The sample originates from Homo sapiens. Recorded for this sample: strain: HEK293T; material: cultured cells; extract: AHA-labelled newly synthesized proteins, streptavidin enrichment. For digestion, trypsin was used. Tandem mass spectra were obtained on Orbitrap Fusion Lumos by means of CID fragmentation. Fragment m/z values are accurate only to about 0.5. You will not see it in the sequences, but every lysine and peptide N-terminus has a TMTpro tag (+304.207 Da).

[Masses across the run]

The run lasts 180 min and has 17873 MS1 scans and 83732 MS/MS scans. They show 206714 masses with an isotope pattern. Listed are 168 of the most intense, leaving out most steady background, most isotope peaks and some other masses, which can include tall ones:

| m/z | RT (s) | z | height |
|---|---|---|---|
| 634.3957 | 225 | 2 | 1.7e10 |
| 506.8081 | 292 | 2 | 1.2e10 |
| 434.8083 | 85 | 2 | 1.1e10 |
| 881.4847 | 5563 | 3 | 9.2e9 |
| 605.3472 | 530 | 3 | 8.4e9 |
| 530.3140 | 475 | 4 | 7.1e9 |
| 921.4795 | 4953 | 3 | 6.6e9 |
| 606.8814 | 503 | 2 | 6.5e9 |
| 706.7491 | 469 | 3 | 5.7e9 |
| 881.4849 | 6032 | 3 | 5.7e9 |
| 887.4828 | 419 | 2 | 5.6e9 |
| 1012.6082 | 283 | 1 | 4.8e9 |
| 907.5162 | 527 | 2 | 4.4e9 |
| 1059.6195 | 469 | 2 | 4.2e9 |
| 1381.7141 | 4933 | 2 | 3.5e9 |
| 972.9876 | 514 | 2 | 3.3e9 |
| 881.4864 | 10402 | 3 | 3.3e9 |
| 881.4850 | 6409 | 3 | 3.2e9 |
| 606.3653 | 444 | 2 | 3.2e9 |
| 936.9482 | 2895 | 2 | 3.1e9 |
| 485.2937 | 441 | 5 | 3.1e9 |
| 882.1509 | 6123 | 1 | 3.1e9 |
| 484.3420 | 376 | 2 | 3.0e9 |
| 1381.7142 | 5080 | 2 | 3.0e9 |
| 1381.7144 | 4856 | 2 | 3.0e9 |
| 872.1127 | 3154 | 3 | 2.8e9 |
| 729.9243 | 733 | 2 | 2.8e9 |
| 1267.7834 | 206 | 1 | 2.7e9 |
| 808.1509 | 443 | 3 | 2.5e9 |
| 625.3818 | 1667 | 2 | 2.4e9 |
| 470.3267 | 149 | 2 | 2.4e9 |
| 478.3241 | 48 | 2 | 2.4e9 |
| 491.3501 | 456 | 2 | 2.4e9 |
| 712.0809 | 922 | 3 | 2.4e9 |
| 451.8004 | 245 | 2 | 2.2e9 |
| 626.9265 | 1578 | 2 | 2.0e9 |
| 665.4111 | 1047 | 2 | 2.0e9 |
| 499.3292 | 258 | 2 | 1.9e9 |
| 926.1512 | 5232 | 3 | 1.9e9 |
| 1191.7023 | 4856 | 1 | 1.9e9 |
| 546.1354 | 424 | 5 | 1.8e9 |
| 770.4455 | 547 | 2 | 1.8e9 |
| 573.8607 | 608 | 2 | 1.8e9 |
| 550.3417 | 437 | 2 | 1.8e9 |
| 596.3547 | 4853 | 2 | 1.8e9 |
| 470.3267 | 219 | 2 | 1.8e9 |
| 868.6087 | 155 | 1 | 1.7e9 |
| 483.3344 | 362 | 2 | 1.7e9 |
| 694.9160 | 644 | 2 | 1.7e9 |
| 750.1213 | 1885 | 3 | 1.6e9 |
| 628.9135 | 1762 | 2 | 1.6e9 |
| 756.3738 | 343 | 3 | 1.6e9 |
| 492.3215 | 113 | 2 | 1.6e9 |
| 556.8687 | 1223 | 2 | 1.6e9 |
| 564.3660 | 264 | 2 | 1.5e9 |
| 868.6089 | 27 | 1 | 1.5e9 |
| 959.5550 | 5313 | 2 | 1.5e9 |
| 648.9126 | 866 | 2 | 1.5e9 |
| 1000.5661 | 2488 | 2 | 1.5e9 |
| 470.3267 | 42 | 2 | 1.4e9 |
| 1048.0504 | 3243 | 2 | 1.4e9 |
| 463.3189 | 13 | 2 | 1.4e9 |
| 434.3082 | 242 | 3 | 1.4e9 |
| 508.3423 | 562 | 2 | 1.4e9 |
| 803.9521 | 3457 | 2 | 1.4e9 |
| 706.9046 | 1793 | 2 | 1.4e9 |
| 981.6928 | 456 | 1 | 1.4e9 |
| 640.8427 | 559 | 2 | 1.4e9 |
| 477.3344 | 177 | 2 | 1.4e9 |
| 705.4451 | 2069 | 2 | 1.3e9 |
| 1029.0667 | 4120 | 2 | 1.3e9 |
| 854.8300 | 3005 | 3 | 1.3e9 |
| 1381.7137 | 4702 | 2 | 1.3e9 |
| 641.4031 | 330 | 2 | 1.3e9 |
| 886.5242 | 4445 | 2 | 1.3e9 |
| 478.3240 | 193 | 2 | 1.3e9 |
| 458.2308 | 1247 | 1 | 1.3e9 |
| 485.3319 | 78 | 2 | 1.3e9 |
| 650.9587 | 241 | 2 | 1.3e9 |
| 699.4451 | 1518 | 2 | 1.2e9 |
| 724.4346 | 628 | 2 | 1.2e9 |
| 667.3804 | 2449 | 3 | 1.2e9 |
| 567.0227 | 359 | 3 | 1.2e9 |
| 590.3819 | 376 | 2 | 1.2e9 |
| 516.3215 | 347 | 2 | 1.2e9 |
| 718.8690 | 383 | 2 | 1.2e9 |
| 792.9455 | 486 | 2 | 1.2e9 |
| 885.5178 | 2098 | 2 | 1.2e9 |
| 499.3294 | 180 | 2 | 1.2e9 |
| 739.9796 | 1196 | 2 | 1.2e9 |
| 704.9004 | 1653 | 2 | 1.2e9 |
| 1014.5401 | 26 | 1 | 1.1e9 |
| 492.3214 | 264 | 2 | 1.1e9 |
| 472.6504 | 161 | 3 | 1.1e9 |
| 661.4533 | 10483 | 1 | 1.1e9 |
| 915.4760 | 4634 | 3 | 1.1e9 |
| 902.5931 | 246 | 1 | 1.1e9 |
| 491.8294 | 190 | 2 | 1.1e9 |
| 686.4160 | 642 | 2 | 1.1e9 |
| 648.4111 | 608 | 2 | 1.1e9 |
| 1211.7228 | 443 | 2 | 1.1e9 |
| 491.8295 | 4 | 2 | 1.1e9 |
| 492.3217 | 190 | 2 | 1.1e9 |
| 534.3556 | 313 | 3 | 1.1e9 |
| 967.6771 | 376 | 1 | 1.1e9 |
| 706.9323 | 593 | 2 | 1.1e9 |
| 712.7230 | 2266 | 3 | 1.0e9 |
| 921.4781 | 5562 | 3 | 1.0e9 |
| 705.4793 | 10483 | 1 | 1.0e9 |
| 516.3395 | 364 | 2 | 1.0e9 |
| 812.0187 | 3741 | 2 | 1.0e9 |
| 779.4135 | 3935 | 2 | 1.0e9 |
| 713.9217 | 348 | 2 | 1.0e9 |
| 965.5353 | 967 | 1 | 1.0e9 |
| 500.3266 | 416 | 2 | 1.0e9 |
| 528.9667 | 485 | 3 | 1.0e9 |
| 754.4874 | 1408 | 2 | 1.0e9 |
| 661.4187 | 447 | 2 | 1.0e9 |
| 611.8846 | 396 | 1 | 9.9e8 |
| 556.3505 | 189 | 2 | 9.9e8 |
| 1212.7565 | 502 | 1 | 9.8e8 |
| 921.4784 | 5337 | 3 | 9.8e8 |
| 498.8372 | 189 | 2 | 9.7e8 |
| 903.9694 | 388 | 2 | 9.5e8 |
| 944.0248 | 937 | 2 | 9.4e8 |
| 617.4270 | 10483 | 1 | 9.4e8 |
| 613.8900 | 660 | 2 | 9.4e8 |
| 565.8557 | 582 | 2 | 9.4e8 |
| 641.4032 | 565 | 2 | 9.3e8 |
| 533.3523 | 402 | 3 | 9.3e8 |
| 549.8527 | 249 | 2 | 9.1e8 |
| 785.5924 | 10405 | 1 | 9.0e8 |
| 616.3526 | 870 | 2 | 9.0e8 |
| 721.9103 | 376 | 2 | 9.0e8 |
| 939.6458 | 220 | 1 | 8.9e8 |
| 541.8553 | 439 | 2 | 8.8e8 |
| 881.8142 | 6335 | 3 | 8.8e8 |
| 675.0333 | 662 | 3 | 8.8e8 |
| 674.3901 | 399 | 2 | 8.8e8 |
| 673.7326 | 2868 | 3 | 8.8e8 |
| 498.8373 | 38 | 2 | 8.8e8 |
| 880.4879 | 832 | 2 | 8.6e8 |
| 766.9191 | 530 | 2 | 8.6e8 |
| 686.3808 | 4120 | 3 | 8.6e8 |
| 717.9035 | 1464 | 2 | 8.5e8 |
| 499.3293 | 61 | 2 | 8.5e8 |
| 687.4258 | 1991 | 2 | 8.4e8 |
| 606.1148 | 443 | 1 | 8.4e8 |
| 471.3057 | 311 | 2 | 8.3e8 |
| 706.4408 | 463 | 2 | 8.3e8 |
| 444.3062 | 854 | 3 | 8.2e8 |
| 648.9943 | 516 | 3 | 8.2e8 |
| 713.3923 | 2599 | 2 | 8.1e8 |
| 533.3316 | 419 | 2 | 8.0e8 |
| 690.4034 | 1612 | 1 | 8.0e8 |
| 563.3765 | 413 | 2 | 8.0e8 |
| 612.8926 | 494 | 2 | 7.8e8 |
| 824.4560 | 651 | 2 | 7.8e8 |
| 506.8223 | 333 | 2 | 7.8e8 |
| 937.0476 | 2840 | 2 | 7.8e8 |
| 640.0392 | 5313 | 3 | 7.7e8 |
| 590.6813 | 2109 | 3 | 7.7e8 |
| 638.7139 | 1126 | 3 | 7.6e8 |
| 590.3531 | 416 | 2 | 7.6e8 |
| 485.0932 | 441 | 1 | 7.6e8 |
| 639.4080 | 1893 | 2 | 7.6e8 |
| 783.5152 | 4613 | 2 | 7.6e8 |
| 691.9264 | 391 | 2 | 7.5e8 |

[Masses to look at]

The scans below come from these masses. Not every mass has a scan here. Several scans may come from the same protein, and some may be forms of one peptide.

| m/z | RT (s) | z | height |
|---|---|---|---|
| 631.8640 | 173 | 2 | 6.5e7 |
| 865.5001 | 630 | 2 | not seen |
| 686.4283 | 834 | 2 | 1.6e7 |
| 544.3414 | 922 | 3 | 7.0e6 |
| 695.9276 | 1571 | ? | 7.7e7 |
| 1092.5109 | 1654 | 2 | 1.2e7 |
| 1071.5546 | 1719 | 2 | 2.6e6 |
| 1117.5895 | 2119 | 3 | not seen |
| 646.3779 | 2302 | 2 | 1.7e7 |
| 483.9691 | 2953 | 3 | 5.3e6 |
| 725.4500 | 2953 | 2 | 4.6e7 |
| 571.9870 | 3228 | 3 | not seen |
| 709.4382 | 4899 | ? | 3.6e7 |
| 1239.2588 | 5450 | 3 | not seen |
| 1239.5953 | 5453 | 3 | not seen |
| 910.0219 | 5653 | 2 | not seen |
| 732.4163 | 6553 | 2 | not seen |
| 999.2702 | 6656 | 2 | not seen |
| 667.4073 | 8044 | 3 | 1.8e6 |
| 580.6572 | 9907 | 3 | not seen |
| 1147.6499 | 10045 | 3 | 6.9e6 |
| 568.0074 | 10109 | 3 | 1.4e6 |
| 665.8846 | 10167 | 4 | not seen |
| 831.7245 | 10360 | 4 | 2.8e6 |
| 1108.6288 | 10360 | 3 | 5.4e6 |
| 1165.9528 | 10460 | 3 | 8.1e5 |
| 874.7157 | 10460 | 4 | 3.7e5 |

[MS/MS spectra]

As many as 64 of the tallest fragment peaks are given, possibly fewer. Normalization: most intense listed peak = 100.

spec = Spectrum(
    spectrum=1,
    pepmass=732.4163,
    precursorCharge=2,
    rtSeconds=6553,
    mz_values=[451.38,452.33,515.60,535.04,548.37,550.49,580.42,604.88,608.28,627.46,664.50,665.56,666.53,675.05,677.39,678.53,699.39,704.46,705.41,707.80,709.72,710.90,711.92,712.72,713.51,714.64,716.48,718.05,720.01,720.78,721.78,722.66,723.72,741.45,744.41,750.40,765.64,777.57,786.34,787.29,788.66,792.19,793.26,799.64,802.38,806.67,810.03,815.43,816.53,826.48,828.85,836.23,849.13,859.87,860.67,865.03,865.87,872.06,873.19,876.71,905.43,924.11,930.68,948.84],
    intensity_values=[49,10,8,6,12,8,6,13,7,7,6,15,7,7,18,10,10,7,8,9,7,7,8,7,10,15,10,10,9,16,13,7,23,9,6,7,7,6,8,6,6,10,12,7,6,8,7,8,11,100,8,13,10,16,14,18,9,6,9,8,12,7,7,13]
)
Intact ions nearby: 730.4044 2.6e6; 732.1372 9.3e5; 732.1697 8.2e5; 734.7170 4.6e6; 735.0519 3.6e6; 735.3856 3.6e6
Proposed sequence: no peptide assigned

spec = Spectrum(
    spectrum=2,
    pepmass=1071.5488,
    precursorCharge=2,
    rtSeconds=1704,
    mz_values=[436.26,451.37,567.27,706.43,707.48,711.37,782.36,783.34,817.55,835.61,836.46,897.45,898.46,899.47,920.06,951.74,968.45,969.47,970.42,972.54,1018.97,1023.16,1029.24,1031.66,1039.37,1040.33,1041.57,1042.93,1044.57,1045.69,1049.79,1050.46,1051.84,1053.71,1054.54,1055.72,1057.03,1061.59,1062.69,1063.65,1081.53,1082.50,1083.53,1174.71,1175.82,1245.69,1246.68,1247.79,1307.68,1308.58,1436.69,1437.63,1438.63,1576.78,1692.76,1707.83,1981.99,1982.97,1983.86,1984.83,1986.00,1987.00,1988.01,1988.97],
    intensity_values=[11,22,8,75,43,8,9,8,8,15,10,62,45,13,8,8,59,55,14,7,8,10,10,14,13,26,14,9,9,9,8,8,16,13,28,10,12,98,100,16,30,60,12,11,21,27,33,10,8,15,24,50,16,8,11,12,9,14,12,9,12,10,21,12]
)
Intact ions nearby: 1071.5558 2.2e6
Proposed sequence: MMGSADALPEEPSAK
Conf.: 0.99
Source protein: Ubiquitin carboxyl-terminal hydrolase 14 (USP14, P54578)
Peak assignments: 451.37 = y1 +K | 706.43 = y4 +PSA | 835.61 = y5 +E | 1061.59 = y7 +PE | 1174.71 = y8 +L | 1245.69 = y9 +A | 436.26 = b1 +M | 567.27 = b2 +M | 711.37 = b4 +GS | 782.36 = b5 +A | 897.45 = b6 +D | 968.45 = b7 +A | 1081.53 = b8 +L | 1307.68 = b10 +PE | 1436.69 = b11 +E | 817.55 = y5-H2O | 1044.57 = y7-NH3 | 1062.69 = p-H2O++ | 707.48 = y4 isotope | 836.46 = y5 isotope | 898.46 = b6 isotope

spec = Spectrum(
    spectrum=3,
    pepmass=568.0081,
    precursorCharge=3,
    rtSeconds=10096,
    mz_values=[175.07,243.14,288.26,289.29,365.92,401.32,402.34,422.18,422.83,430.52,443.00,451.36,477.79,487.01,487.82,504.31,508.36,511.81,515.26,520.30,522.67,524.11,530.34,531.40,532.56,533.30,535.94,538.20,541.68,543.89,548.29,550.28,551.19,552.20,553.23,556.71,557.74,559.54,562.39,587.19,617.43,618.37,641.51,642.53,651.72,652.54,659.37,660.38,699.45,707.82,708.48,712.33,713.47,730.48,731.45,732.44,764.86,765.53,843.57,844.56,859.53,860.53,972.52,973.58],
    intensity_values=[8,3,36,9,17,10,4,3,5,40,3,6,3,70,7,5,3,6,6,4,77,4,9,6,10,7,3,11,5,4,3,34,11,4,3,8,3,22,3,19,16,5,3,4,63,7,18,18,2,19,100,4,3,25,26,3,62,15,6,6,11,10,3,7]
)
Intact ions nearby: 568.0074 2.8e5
Proposed sequence: AGALLELAEELLR
Conf.: 0.99
Source protein: T-complex protein 1 subunit theta (CCT8, P50990)
Peak assignments: 175.07 = y1 +R | 288.26 = y2 +L | 401.32 = y3 +L | 530.34 = y4 +E | 659.37 = y5 +E | 365.92 = y6++ +A | 843.57 = y7 +L | 972.52 = y8 +E | 504.31 = b3 +AGA | 617.43 = b4 +L | 859.53 = b6 +LE | 430.52 = b6++ | 522.67 = b8++ +LA | 587.19 = b9++ +E | 651.72 = b10++ +E | 707.82 = b11++ +L | 764.86 = b12++ +L | 487.01 = b7++ or y8++ | 730.48 = y6 or b5 | 618.37 = b4 isotope

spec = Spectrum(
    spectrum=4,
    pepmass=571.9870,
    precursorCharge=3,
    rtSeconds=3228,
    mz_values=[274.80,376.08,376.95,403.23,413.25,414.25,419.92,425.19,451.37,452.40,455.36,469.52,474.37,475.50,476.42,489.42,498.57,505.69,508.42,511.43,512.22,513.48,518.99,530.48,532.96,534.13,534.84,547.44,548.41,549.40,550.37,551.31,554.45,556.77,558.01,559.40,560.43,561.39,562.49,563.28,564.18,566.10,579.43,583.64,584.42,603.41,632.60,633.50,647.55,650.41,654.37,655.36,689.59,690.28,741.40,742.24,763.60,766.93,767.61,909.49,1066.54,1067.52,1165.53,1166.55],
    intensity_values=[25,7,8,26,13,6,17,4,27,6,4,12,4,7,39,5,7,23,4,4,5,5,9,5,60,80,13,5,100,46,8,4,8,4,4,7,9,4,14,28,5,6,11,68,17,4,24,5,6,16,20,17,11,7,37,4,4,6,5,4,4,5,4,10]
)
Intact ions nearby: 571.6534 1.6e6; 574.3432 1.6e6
Proposed sequence: DSFPWEVPK at M+1
Conf.: 0.75
Source protein: S-adenosylmethionine synthase isoform type-2 (MAT2A, P31153), if the peptide is right
Peak assignments: 451.37 = y1 +K | 548.41 = y2 +P | 274.80 = y2++ | 654.37 = b3 +DSF | 469.52 = b5++ +PW | 1066.54 = b6 +E | 534.13 = b6++ | 1165.53 = b7 +V | 583.64 = b7++ | 452.40 = y1 isotope | 549.40 = y2 isotope

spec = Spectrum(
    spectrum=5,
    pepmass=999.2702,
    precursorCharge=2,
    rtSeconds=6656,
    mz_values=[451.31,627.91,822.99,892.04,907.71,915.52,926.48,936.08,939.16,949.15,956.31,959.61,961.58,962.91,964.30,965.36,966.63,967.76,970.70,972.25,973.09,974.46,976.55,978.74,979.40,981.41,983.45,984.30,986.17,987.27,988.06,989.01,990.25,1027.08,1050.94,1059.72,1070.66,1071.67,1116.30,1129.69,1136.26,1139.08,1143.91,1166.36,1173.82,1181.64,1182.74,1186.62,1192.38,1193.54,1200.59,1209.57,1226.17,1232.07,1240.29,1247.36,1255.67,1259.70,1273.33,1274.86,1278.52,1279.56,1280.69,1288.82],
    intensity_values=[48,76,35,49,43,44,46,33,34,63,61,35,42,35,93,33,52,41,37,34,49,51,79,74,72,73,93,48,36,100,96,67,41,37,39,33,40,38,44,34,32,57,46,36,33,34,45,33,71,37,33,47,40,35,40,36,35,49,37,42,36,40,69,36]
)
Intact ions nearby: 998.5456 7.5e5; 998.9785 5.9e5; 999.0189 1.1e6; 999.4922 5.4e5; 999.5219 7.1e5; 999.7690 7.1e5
Proposed sequence: no confident match

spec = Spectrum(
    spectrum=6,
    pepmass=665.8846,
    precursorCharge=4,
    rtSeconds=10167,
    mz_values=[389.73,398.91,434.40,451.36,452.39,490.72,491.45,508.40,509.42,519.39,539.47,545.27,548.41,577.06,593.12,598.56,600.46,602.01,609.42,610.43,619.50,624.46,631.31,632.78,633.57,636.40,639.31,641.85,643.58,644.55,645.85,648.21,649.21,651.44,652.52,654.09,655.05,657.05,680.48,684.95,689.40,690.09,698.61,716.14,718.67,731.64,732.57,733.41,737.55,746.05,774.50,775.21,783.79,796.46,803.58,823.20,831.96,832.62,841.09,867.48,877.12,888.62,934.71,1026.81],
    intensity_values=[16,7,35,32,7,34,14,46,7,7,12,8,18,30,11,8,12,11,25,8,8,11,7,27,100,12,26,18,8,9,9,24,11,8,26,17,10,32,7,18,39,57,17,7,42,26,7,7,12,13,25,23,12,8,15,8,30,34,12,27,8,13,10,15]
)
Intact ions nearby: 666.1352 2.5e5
Proposed sequence: YLASGAIDGIINIFDIATGK
Conf.: 0.99
Source protein: Superkiller complex protein 8 (SKIC8, Q9GZS3)
Peak assignments: 451.36 = y1 +K | 508.40 = y2 +G | 609.42 = y3 +T | 680.48 = y4 +A | 698.61 = y10++ | 783.79 = y12++ +GI | 841.09 = y13++ +D | 652.52 = b3 +YLA | 796.46 = b5 +SG | 867.48 = b6 +A | 633.57 = b10++ | 690.09 = b11++ +I | 803.58 = b13++ +NI | 877.12 = b14++ +F | 934.71 = b15++ +D | 1026.81 = b17++ +IA | 434.40 = b6++ or y1-NH3 | 624.46 = a3 or b10-H2O++ | 452.39 = y1 isotope | 509.42 = y2 isotope | 610.43 = y3 isotope

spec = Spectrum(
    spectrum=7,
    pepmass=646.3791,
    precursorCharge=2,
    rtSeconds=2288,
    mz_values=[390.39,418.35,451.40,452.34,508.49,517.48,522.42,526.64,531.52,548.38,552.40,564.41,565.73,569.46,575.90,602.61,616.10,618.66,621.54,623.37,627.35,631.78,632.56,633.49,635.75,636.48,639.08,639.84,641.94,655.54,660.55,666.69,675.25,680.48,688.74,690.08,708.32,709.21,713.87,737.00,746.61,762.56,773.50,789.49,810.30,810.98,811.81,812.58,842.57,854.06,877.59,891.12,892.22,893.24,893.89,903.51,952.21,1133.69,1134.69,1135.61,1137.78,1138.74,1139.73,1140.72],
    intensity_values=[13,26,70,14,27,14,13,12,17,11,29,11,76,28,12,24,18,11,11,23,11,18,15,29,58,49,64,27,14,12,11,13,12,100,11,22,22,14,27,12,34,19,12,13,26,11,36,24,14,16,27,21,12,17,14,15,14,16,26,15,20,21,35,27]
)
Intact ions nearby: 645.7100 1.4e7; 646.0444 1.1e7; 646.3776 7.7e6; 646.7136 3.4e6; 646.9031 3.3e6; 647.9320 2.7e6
Proposed sequence: unidentified

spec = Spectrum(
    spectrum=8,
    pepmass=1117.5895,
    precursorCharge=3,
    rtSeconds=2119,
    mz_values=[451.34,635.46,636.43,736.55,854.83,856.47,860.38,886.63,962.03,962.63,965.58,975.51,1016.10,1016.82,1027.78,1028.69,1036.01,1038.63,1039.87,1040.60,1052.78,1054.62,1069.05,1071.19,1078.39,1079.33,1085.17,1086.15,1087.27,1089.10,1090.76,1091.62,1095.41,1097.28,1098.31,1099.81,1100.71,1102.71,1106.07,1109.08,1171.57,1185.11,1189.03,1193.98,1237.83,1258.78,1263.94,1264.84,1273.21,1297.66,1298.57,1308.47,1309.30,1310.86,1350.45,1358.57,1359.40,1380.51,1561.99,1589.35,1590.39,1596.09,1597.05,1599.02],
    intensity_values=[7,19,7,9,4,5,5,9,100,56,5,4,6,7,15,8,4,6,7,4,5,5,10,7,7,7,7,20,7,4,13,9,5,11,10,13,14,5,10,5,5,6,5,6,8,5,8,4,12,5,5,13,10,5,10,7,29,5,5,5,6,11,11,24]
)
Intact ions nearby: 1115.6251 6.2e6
Proposed sequence: LEAIEDDSVKETDSSSASAATPSK
Conf.: 0.99
Source protein: Ubiquitin carboxyl-terminal hydrolase 14 (USP14, P54578)
Peak assignments: 451.34 = y1 +K | 635.46 = y3 +PS | 736.55 = y4 +T | 965.58 = y7 +SAA | 1297.66 = y11 | 1189.03 = y18++ | 1310.86 = y20++ +ED | 975.51 = b6 | 1090.76 = b7 +D | 1027.78 = b13++ | 1071.19 = b14++ +S | 1193.98 = b17++ +SSA | 1308.47 = b20++ +SAA | 1258.78 = b9-H2O | 1106.07 = b15-H2O++ or b15-NH3++ | 636.43 = y3 isotope | 1091.62 = b7 isotope | 1298.57 = y11 isotope

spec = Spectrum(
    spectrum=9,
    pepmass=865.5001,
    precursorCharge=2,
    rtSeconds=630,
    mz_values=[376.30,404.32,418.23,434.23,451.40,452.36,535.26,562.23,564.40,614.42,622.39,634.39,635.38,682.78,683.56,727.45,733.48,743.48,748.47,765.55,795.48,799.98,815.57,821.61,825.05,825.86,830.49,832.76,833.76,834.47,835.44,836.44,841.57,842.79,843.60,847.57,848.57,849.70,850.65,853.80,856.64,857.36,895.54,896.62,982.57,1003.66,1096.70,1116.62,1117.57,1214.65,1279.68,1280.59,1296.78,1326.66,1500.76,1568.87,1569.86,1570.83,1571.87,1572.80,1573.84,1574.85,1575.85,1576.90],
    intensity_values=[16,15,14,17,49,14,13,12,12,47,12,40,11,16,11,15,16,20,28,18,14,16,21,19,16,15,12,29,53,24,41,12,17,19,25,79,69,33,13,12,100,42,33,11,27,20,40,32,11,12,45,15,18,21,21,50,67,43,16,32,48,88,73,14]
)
Proposed sequence: ETVNSPAIYK
Conf.: 0.99
Source protein: Probable U3 small nucleolar RNA-associated protein 11 (UTP11, Q9Y3A2)
Peak assignments: 451.40 = y1 +K | 614.42 = y2 +Y | 727.45 = y3 +I | 895.54 = y5 +PA | 982.57 = y6 +S | 1096.70 = y7 +N | 1296.78 = y9 +TV | 434.23 = b1 +E | 535.26 = b2 +T | 634.39 = b3 +V | 748.47 = b4 +N | 835.44 = b5 +S | 1003.66 = b7 +PA | 1116.62 = b8 +I | 1279.68 = b9 +Y | 856.64 = p-H2O++ | 452.36 = y1 isotope | 635.38 = b3 isotope | 836.44 = b5 isotope | 896.62 = y5 isotope | 1117.57 = b8 isotope | 1280.59 = b9 isotope

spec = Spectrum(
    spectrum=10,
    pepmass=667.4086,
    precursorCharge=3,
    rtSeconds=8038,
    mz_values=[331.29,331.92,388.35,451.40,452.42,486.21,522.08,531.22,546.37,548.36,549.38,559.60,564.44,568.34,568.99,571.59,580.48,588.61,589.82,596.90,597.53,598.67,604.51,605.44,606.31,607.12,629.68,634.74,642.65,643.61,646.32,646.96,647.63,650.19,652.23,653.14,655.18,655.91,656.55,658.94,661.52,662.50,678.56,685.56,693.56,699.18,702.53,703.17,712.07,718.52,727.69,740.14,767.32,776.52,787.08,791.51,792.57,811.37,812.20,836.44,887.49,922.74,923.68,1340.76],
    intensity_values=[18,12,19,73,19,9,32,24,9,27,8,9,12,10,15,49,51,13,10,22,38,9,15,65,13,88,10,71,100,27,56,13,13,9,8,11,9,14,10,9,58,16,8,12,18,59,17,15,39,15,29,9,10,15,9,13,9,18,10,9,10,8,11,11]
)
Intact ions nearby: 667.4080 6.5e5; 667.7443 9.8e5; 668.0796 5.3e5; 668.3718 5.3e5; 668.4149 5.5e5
Proposed sequence: LFILGTEGGFPLK
Conf.: 0.99
Source protein: Cytoplasmic dynein 2 intermediate chain 2 (DYNC2I2, Q96EX3)
Peak assignments: 451.40 = y1 +K | 564.44 = y2 +L | 331.29 = y3++ +P | 922.74 = y6 +GGF | 605.44 = y9++ +GTE | 718.52 = y11++ +IL | 678.56 = b3 +LFI | 791.51 = b4 +L | 546.37 = y2-H2O | 452.42 = y1 isotope

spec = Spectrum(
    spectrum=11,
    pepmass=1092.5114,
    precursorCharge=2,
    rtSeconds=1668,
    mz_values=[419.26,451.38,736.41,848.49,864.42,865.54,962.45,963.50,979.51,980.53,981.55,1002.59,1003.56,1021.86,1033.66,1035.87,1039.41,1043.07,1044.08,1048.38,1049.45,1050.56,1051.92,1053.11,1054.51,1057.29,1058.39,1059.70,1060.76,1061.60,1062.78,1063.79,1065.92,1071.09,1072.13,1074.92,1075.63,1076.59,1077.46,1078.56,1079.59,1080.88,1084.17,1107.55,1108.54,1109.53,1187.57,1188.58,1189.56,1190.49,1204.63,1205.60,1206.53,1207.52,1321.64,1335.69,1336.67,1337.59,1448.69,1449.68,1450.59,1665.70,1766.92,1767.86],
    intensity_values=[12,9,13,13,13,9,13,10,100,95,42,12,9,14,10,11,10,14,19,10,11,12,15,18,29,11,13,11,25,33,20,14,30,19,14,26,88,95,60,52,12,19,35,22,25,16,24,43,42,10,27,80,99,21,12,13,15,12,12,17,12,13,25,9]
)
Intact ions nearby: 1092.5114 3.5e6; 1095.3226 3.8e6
Proposed sequence: NTSEQ(deam)DQPMGGWEMIR
Conf.: 0.35
Other candidates: NTSEQDQPMGGWEMIR at M+1 - 0.25
Source protein: Lamin-B1 (LMNB1, P20700), if the peptide is right
Peak assignments (top candidate): 979.51 = y8 | 1076.59 = y9 +P | 1204.63 = y10 +Q | 1448.69 = y12 +Q(deam)D | 736.41 = b4 | 1108.54 = b7 +Q(deam)DQ | 1205.60 = b8 +P | 1336.67 = b9 +M | 1188.58 = b8-NH3 | 419.26 = y3 or b1 | 848.49 = y7 or b5-NH3 | 962.45 = b6-H2O or y8-NH3 | 1187.57 = b8-H2O or y10-NH3 | 1077.46 = y9 isotope | 1109.53 = b7 isotope | 1337.59 = b9 isotope

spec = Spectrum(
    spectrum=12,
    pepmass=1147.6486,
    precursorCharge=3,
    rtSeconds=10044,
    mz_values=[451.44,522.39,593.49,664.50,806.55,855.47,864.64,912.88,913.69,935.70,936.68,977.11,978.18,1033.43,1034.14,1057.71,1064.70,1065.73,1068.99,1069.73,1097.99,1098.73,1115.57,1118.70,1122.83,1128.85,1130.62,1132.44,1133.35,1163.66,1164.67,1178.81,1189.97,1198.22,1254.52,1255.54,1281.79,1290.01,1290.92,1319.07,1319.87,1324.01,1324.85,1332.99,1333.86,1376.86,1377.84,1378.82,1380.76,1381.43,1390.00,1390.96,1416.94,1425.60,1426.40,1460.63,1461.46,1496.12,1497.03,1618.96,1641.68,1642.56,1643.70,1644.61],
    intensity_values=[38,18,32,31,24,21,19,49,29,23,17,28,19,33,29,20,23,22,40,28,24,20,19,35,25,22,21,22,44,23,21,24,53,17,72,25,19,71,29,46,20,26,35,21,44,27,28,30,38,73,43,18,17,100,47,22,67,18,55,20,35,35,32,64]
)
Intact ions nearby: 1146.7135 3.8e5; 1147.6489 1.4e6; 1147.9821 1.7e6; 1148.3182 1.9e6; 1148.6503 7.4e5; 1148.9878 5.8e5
Proposed sequence: SLEGDLEDLKDQIAQLEASLAAAK
Conf.: 0.99
Source protein: Lamin-B1 (LMNB1, P20700)
Peak assignments: 451.44 = y1 +K | 522.39 = y2 +A | 593.49 = y3 +A | 664.50 = y4 +A | 864.64 = y6 +SL | 935.70 = y7 +A | 1064.70 = y8 +E | 1376.86 = y11 +AQL | 806.55 = b5 | 1163.66 = b8 +LED | 855.47 = b10++ +LK | 912.88 = b11++ +D | 1033.43 = b13++ +QI | 1068.99 = b14++ +A | 1332.99 = b19++ | 1460.63 = b22++ +LAA | 1496.12 = b23++ +A | 1324.01 = b19-H2O++ | 936.68 = y7 isotope | 1164.67 = b8 isotope | 1377.84 = y11 isotope

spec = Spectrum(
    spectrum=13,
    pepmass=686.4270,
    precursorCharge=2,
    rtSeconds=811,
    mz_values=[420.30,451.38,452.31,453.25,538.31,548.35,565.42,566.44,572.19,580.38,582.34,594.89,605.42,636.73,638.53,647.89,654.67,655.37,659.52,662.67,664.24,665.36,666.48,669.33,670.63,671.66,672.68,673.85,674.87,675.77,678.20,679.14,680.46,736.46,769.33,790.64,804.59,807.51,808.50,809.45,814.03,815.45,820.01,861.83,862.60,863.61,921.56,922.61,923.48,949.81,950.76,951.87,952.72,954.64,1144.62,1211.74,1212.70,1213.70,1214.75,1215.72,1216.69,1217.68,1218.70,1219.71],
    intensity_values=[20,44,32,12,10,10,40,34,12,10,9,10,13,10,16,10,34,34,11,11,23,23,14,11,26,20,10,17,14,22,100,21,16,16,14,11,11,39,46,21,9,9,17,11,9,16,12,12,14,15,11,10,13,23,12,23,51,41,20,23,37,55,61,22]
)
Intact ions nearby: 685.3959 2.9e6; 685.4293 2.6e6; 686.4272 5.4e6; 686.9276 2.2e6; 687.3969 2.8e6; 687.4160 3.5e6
Proposed sequence: unknown

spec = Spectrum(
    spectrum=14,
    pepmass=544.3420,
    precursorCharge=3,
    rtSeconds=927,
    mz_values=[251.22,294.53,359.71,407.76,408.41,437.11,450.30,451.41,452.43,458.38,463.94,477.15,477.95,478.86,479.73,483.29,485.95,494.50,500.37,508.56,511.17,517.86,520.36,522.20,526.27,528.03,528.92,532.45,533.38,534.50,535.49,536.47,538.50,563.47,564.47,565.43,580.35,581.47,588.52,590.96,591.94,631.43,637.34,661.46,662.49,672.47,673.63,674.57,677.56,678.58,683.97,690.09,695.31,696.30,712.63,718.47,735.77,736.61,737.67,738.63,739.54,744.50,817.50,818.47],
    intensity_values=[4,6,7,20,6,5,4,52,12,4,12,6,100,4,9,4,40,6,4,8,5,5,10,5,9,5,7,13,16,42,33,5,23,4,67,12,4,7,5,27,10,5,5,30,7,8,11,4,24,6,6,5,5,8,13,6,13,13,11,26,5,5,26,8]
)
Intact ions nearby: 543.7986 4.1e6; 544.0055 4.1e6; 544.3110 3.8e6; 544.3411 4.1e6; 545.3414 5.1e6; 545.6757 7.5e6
Proposed sequence: LQDGVHIIK
Conf.: 0.99
Source protein: Probable U3 small nucleolar RNA-associated protein 11 (UTP11, Q9Y3A2)
Peak assignments: 451.41 = y1 +K | 564.47 = y2 +I | 677.56 = y3 +I | 407.76 = y4++ +H | 485.95 = y6++ +GV | 661.46 = b3 +LQD | 718.47 = b4 +G | 817.50 = b5 +V | 477.95 = b6++ +H | 534.50 = b7++ +I | 590.96 = b8++ +I | 538.50 = p-H2O+++ | 452.43 = y1 isotope | 565.43 = y2 isotope | 662.49 = b3 isotope | 678.58 = y3 isotope | 818.47 = b5 isotope

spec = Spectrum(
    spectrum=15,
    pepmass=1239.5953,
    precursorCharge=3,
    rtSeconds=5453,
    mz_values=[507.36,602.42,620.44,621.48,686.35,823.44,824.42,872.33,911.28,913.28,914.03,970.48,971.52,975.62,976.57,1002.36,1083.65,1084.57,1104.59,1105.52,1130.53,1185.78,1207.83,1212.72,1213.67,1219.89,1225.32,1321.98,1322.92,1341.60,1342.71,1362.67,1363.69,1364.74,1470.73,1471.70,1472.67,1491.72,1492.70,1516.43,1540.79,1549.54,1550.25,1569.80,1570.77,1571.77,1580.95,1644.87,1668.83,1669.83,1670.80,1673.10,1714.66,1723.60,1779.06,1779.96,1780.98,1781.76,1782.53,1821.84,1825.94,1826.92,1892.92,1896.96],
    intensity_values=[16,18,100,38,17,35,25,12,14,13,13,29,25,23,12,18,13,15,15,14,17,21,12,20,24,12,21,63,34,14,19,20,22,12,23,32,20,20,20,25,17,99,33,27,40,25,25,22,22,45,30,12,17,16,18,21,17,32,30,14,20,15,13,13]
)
Proposed sequence: unidentified

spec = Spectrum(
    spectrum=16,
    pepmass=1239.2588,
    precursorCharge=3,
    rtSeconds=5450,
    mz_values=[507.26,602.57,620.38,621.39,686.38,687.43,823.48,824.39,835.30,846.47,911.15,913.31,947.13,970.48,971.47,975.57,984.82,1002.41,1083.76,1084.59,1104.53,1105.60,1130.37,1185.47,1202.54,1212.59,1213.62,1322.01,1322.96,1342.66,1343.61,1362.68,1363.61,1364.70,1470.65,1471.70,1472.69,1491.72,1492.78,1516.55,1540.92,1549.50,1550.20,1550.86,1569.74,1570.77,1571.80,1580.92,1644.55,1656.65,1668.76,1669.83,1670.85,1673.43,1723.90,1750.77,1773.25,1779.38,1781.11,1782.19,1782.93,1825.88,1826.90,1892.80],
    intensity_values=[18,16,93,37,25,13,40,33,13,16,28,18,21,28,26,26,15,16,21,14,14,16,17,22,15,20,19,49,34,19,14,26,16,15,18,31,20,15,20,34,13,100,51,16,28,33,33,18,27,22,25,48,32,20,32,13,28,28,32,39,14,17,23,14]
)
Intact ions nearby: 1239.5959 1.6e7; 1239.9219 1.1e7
Proposed sequence: TTIPEEEEEEEEAAGVVVEEELFHQQGTPR
Conf.: 0.99
Source protein: Lamin-B1 (LMNB1, P20700)
Peak assignments: 686.38 = y6 | 823.48 = y7 +H | 970.48 = y8 +F | 1212.59 = y10 +EL | 1470.65 = y12 +EE | 1569.74 = y13 +V | 1668.76 = y14 +V | 913.31 = y16++ +GV | 507.26 = b2 +TT | 620.38 = b3 +I | 846.47 = b5 +PE | 975.57 = b6 +E | 1362.68 = b9 +EEE | 1491.72 = b10 +E | 911.15 = b13++ +EEA | 1570.77 = b25-H2O++ | 621.39 = b3 isotope | 687.43 = y6 isotope | 1363.61 = b9 isotope

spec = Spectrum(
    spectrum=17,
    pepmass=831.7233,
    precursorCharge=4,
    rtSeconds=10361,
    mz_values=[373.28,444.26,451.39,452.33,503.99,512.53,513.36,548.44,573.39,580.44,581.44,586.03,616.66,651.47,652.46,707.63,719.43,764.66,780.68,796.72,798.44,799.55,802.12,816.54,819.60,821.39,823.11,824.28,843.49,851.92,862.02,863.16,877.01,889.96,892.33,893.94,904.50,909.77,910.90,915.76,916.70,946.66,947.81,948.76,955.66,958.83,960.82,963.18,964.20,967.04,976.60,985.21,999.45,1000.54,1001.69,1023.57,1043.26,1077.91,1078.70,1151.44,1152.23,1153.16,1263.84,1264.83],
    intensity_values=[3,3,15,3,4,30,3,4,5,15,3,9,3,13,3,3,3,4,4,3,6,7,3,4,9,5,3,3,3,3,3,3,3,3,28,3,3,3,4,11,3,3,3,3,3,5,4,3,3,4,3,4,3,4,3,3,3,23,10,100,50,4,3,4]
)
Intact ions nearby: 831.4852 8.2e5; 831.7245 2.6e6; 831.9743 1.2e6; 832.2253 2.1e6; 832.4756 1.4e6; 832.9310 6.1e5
Proposed sequence: TSSSIPPIILLQFLHMAFPQFAEK
Conf.: 0.90
Source protein: Ubiquitin carboxyl-terminal hydrolase 14 (USP14, P54578)
Peak assignments: 451.39 = y1 +K | 651.47 = y3 +AE | 798.44 = y4 +F | 1023.57 = y6 +PQ | 512.53 = y6++ | 586.03 = y7++ +F | 915.76 = y21+++ | 976.60 = b15++ | 1077.91 = b17++ +MA | 1151.44 = b18++ +F | 580.44 = y2 or b3 | 452.33 = y1 isotope | 652.46 = y3 isotope

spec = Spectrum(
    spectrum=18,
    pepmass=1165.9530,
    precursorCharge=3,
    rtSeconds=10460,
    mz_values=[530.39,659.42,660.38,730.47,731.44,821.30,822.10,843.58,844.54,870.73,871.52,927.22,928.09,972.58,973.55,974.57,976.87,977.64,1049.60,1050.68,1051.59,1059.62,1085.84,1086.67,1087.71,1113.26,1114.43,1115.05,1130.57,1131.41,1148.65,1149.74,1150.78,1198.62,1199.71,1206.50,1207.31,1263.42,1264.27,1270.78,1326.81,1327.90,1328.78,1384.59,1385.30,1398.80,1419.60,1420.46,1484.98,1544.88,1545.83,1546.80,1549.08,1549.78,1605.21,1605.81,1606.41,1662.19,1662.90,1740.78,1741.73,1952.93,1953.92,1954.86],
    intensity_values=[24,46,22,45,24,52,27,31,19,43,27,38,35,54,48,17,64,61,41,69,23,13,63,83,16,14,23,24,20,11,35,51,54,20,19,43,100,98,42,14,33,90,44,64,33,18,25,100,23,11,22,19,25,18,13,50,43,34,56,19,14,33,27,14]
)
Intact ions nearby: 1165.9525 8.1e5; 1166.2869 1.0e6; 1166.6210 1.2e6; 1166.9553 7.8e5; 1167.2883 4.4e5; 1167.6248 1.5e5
Relative to scan 3, the neutral mass is about 1793.83 Da heavier. The peaks in common include scan 3's y4, y5, y7 and y8. Moved by the same mass, divided by the ion's charge: scan 3's b8++ to 1419.60 (b24++ here), b11++ to 1605.21 (b27++ here).
Proposed sequence: MQEQEVGDGTNFVLVFAGALLELAEELLR
Conf.: 0.90
Source protein: T-complex protein 1 subunit theta (CCT8, P50990)
Peak assignments: 530.39 = y4 | 659.42 = y5 +E | 730.47 = y6 +A | 843.58 = y7 +L | 972.58 = y8 +E | 1198.62 = y10 +LL | 1326.81 = y12 +GA | 1544.88 = y14 +FA | 1049.60 = b6 | 927.22 = b14++ | 976.87 = b15++ +V | 1085.84 = b17++ +FA | 1114.43 = b18++ +G | 1149.74 = b19++ +A | 1206.50 = b20++ +L | 1419.60 = b24++ | 1605.21 = b27++ +EEL | 660.38 = y5 isotope | 731.44 = y6 isotope | 844.54 = y7 isotope | 1199.71 = y10 isotope

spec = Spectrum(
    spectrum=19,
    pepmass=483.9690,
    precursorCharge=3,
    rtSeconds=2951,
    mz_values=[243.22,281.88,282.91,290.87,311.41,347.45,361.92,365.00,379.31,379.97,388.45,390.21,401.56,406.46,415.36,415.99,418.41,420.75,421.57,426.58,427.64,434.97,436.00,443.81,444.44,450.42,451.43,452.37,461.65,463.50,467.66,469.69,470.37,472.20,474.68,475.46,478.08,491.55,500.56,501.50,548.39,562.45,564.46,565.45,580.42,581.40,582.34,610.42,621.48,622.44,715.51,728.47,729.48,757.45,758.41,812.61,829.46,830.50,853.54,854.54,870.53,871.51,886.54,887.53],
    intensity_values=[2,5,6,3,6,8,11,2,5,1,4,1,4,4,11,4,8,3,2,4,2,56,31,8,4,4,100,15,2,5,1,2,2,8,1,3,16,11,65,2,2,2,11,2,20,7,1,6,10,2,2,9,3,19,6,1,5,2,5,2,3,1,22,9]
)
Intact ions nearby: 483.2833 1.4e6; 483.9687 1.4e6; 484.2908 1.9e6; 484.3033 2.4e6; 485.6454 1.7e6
Proposed sequence: YLFTGLK
Conf.: 0.99
Source protein: Ubiquitin carboxyl-terminal hydrolase 14 (USP14, P54578)
Peak assignments: 451.43 = y1 +K | 564.46 = y2 +L | 621.48 = y3 +G | 361.92 = y4++ +T | 728.47 = b3 +YLF | 829.46 = b4 +T | 415.36 = b4++ | 886.54 = b5 +G | 443.81 = b5++ | 500.56 = b6++ +L | 434.97 = b5-H2O++ or y5++ | 478.08 = p-H2O+++ | 452.37 = y1 isotope | 565.45 = y2 isotope | 622.44 = y3 isotope | 729.48 = b3 isotope | 830.50 = b4 isotope | 887.53 = b5 isotope

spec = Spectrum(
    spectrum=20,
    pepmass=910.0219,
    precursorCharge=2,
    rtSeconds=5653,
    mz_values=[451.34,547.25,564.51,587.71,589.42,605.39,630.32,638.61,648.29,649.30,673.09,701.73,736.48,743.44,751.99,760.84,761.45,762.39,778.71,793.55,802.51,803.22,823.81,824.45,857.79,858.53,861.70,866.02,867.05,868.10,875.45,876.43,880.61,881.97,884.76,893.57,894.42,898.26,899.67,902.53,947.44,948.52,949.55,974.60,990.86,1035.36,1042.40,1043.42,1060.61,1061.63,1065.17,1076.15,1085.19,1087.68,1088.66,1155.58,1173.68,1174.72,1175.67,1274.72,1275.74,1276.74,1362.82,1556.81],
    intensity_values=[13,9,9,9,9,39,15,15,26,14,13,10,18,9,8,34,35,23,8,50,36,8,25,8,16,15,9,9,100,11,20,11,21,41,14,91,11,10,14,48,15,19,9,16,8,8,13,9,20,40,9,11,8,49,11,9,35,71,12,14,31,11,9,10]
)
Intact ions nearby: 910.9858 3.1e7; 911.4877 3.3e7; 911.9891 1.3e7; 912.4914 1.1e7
Proposed sequence: not identified

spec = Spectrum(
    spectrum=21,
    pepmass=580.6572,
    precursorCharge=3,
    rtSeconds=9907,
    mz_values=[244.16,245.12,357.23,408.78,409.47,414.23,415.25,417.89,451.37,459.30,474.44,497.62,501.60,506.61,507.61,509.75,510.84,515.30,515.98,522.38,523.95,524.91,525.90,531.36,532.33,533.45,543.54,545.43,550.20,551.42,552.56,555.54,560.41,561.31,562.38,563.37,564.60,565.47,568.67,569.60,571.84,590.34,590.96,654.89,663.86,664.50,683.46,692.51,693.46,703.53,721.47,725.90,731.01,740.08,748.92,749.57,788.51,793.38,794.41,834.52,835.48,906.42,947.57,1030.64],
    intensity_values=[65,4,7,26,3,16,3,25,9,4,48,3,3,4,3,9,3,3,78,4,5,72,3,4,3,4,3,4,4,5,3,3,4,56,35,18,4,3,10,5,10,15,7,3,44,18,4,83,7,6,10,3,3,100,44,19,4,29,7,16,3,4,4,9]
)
Proposed sequence: DLSTLLTMFGLPQ
Conf.: 0.99
Source protein: Peroxisomal targeting signal 1 receptor (PEX5, P50542)
Peak assignments: 244.16 = y2 +PQ | 357.23 = y3 +L | 414.23 = y4 +G | 561.31 = y5 +F | 793.38 = y7 +TM | 906.42 = y8 +L | 533.45 = b2 +DL | 721.47 = b4 +ST | 834.52 = b5 +L | 417.89 = b5++ | 947.57 = b6 +L | 474.44 = b6++ | 524.91 = b7++ +T | 590.34 = b8++ +M | 663.86 = b9++ +F | 748.92 = b11++ +GL | 515.30 = b2-H2O | 1030.64 = b7-H2O | 515.98 = b7-H2O++ | 654.89 = b9-H2O++ | 740.08 = b11-H2O++ | 788.51 = b12-H2O++ | 692.51 = b10++ or y6 | 415.25 = y4 isotope | 794.41 = y7 isotope | 835.48 = b5 isotope

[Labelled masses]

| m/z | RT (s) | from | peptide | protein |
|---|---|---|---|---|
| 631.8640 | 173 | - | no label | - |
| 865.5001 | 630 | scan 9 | ETVNSPAIYK | UTP11 |
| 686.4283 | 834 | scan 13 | no label | - |
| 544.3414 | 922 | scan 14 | LQDGVHIIK | UTP11 |
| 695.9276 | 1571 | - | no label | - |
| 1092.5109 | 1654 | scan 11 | NTSEQ(deam)DQPMGGWEMIR (only a guess) | LMNB1, if the peptide is right |
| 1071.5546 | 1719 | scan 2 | MMGSADALPEEPSAK | USP14 |
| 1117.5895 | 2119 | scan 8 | LEAIEDDSVKETDSSSASAATPSK | USP14 |
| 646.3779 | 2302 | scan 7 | no label | - |
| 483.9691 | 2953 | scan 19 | YLFTGLK | USP14 |
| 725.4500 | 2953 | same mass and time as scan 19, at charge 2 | YLFTGLK | USP14 |
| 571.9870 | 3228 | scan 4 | DSFPWEVPK at M+1 (uncertain) | MAT2A, if the peptide is right |
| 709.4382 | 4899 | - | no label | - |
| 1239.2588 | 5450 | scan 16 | TTIPEEEEEEEEAAGVVVEEELFHQQGTPR | LMNB1 |
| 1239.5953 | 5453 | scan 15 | no label | - |
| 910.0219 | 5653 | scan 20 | no label | - |
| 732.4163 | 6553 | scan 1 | no label | - |
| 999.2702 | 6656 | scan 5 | no label | - |
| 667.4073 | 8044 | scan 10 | LFILGTEGGFPLK | DYNC2I2 |
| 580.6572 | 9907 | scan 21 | DLSTLLTMFGLPQ | PEX5 |
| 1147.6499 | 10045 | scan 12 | SLEGDLEDLKDQIAQLEASLAAAK | LMNB1 |
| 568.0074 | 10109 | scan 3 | AGALLELAEELLR | CCT8 |
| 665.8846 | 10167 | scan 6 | YLASGAIDGIINIFDIATGK | SKIC8 |
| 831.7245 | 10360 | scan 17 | TSSSIPPIILLQFLHMAFPQFAEK | USP14 |
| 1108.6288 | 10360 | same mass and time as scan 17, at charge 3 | TSSSIPPIILLQFLHMAFPQFAEK | USP14 |
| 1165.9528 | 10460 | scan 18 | MQEQEVGDGTNFVLVFAGALLELAEELLR | CCT8 |
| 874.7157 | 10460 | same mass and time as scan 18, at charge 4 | MQEQEVGDGTNFVLVFAGALLELAEELLR | CCT8 |

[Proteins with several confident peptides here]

- Scans 2, 8, 17 and 19: 4 peptides of Ubiquitin carboxyl-terminal hydrolase 14 (USP14, P54578). These scans cover residues 71-85, 166-189, 215-238 and 285-291 of its 494 residues.
- Scans 3 and 18: 2 peptides of T-complex protein 1 subunit theta (CCT8, P50990). These scans cover residues 92-120 of its 548 residues.
- Scans 9 and 14: 2 peptides of Probable U3 small nucleolar RNA-associated protein 11 (UTP11, Q9Y3A2). These scans cover residues 75-83 and 237-246 of its 253 residues.
- Scans 12 and 16: 2 peptides of Lamin-B1 (LMNB1, P20700). These scans cover residues 158-181 and 548-577 of its 586 residues. Scan 11 may belong here too.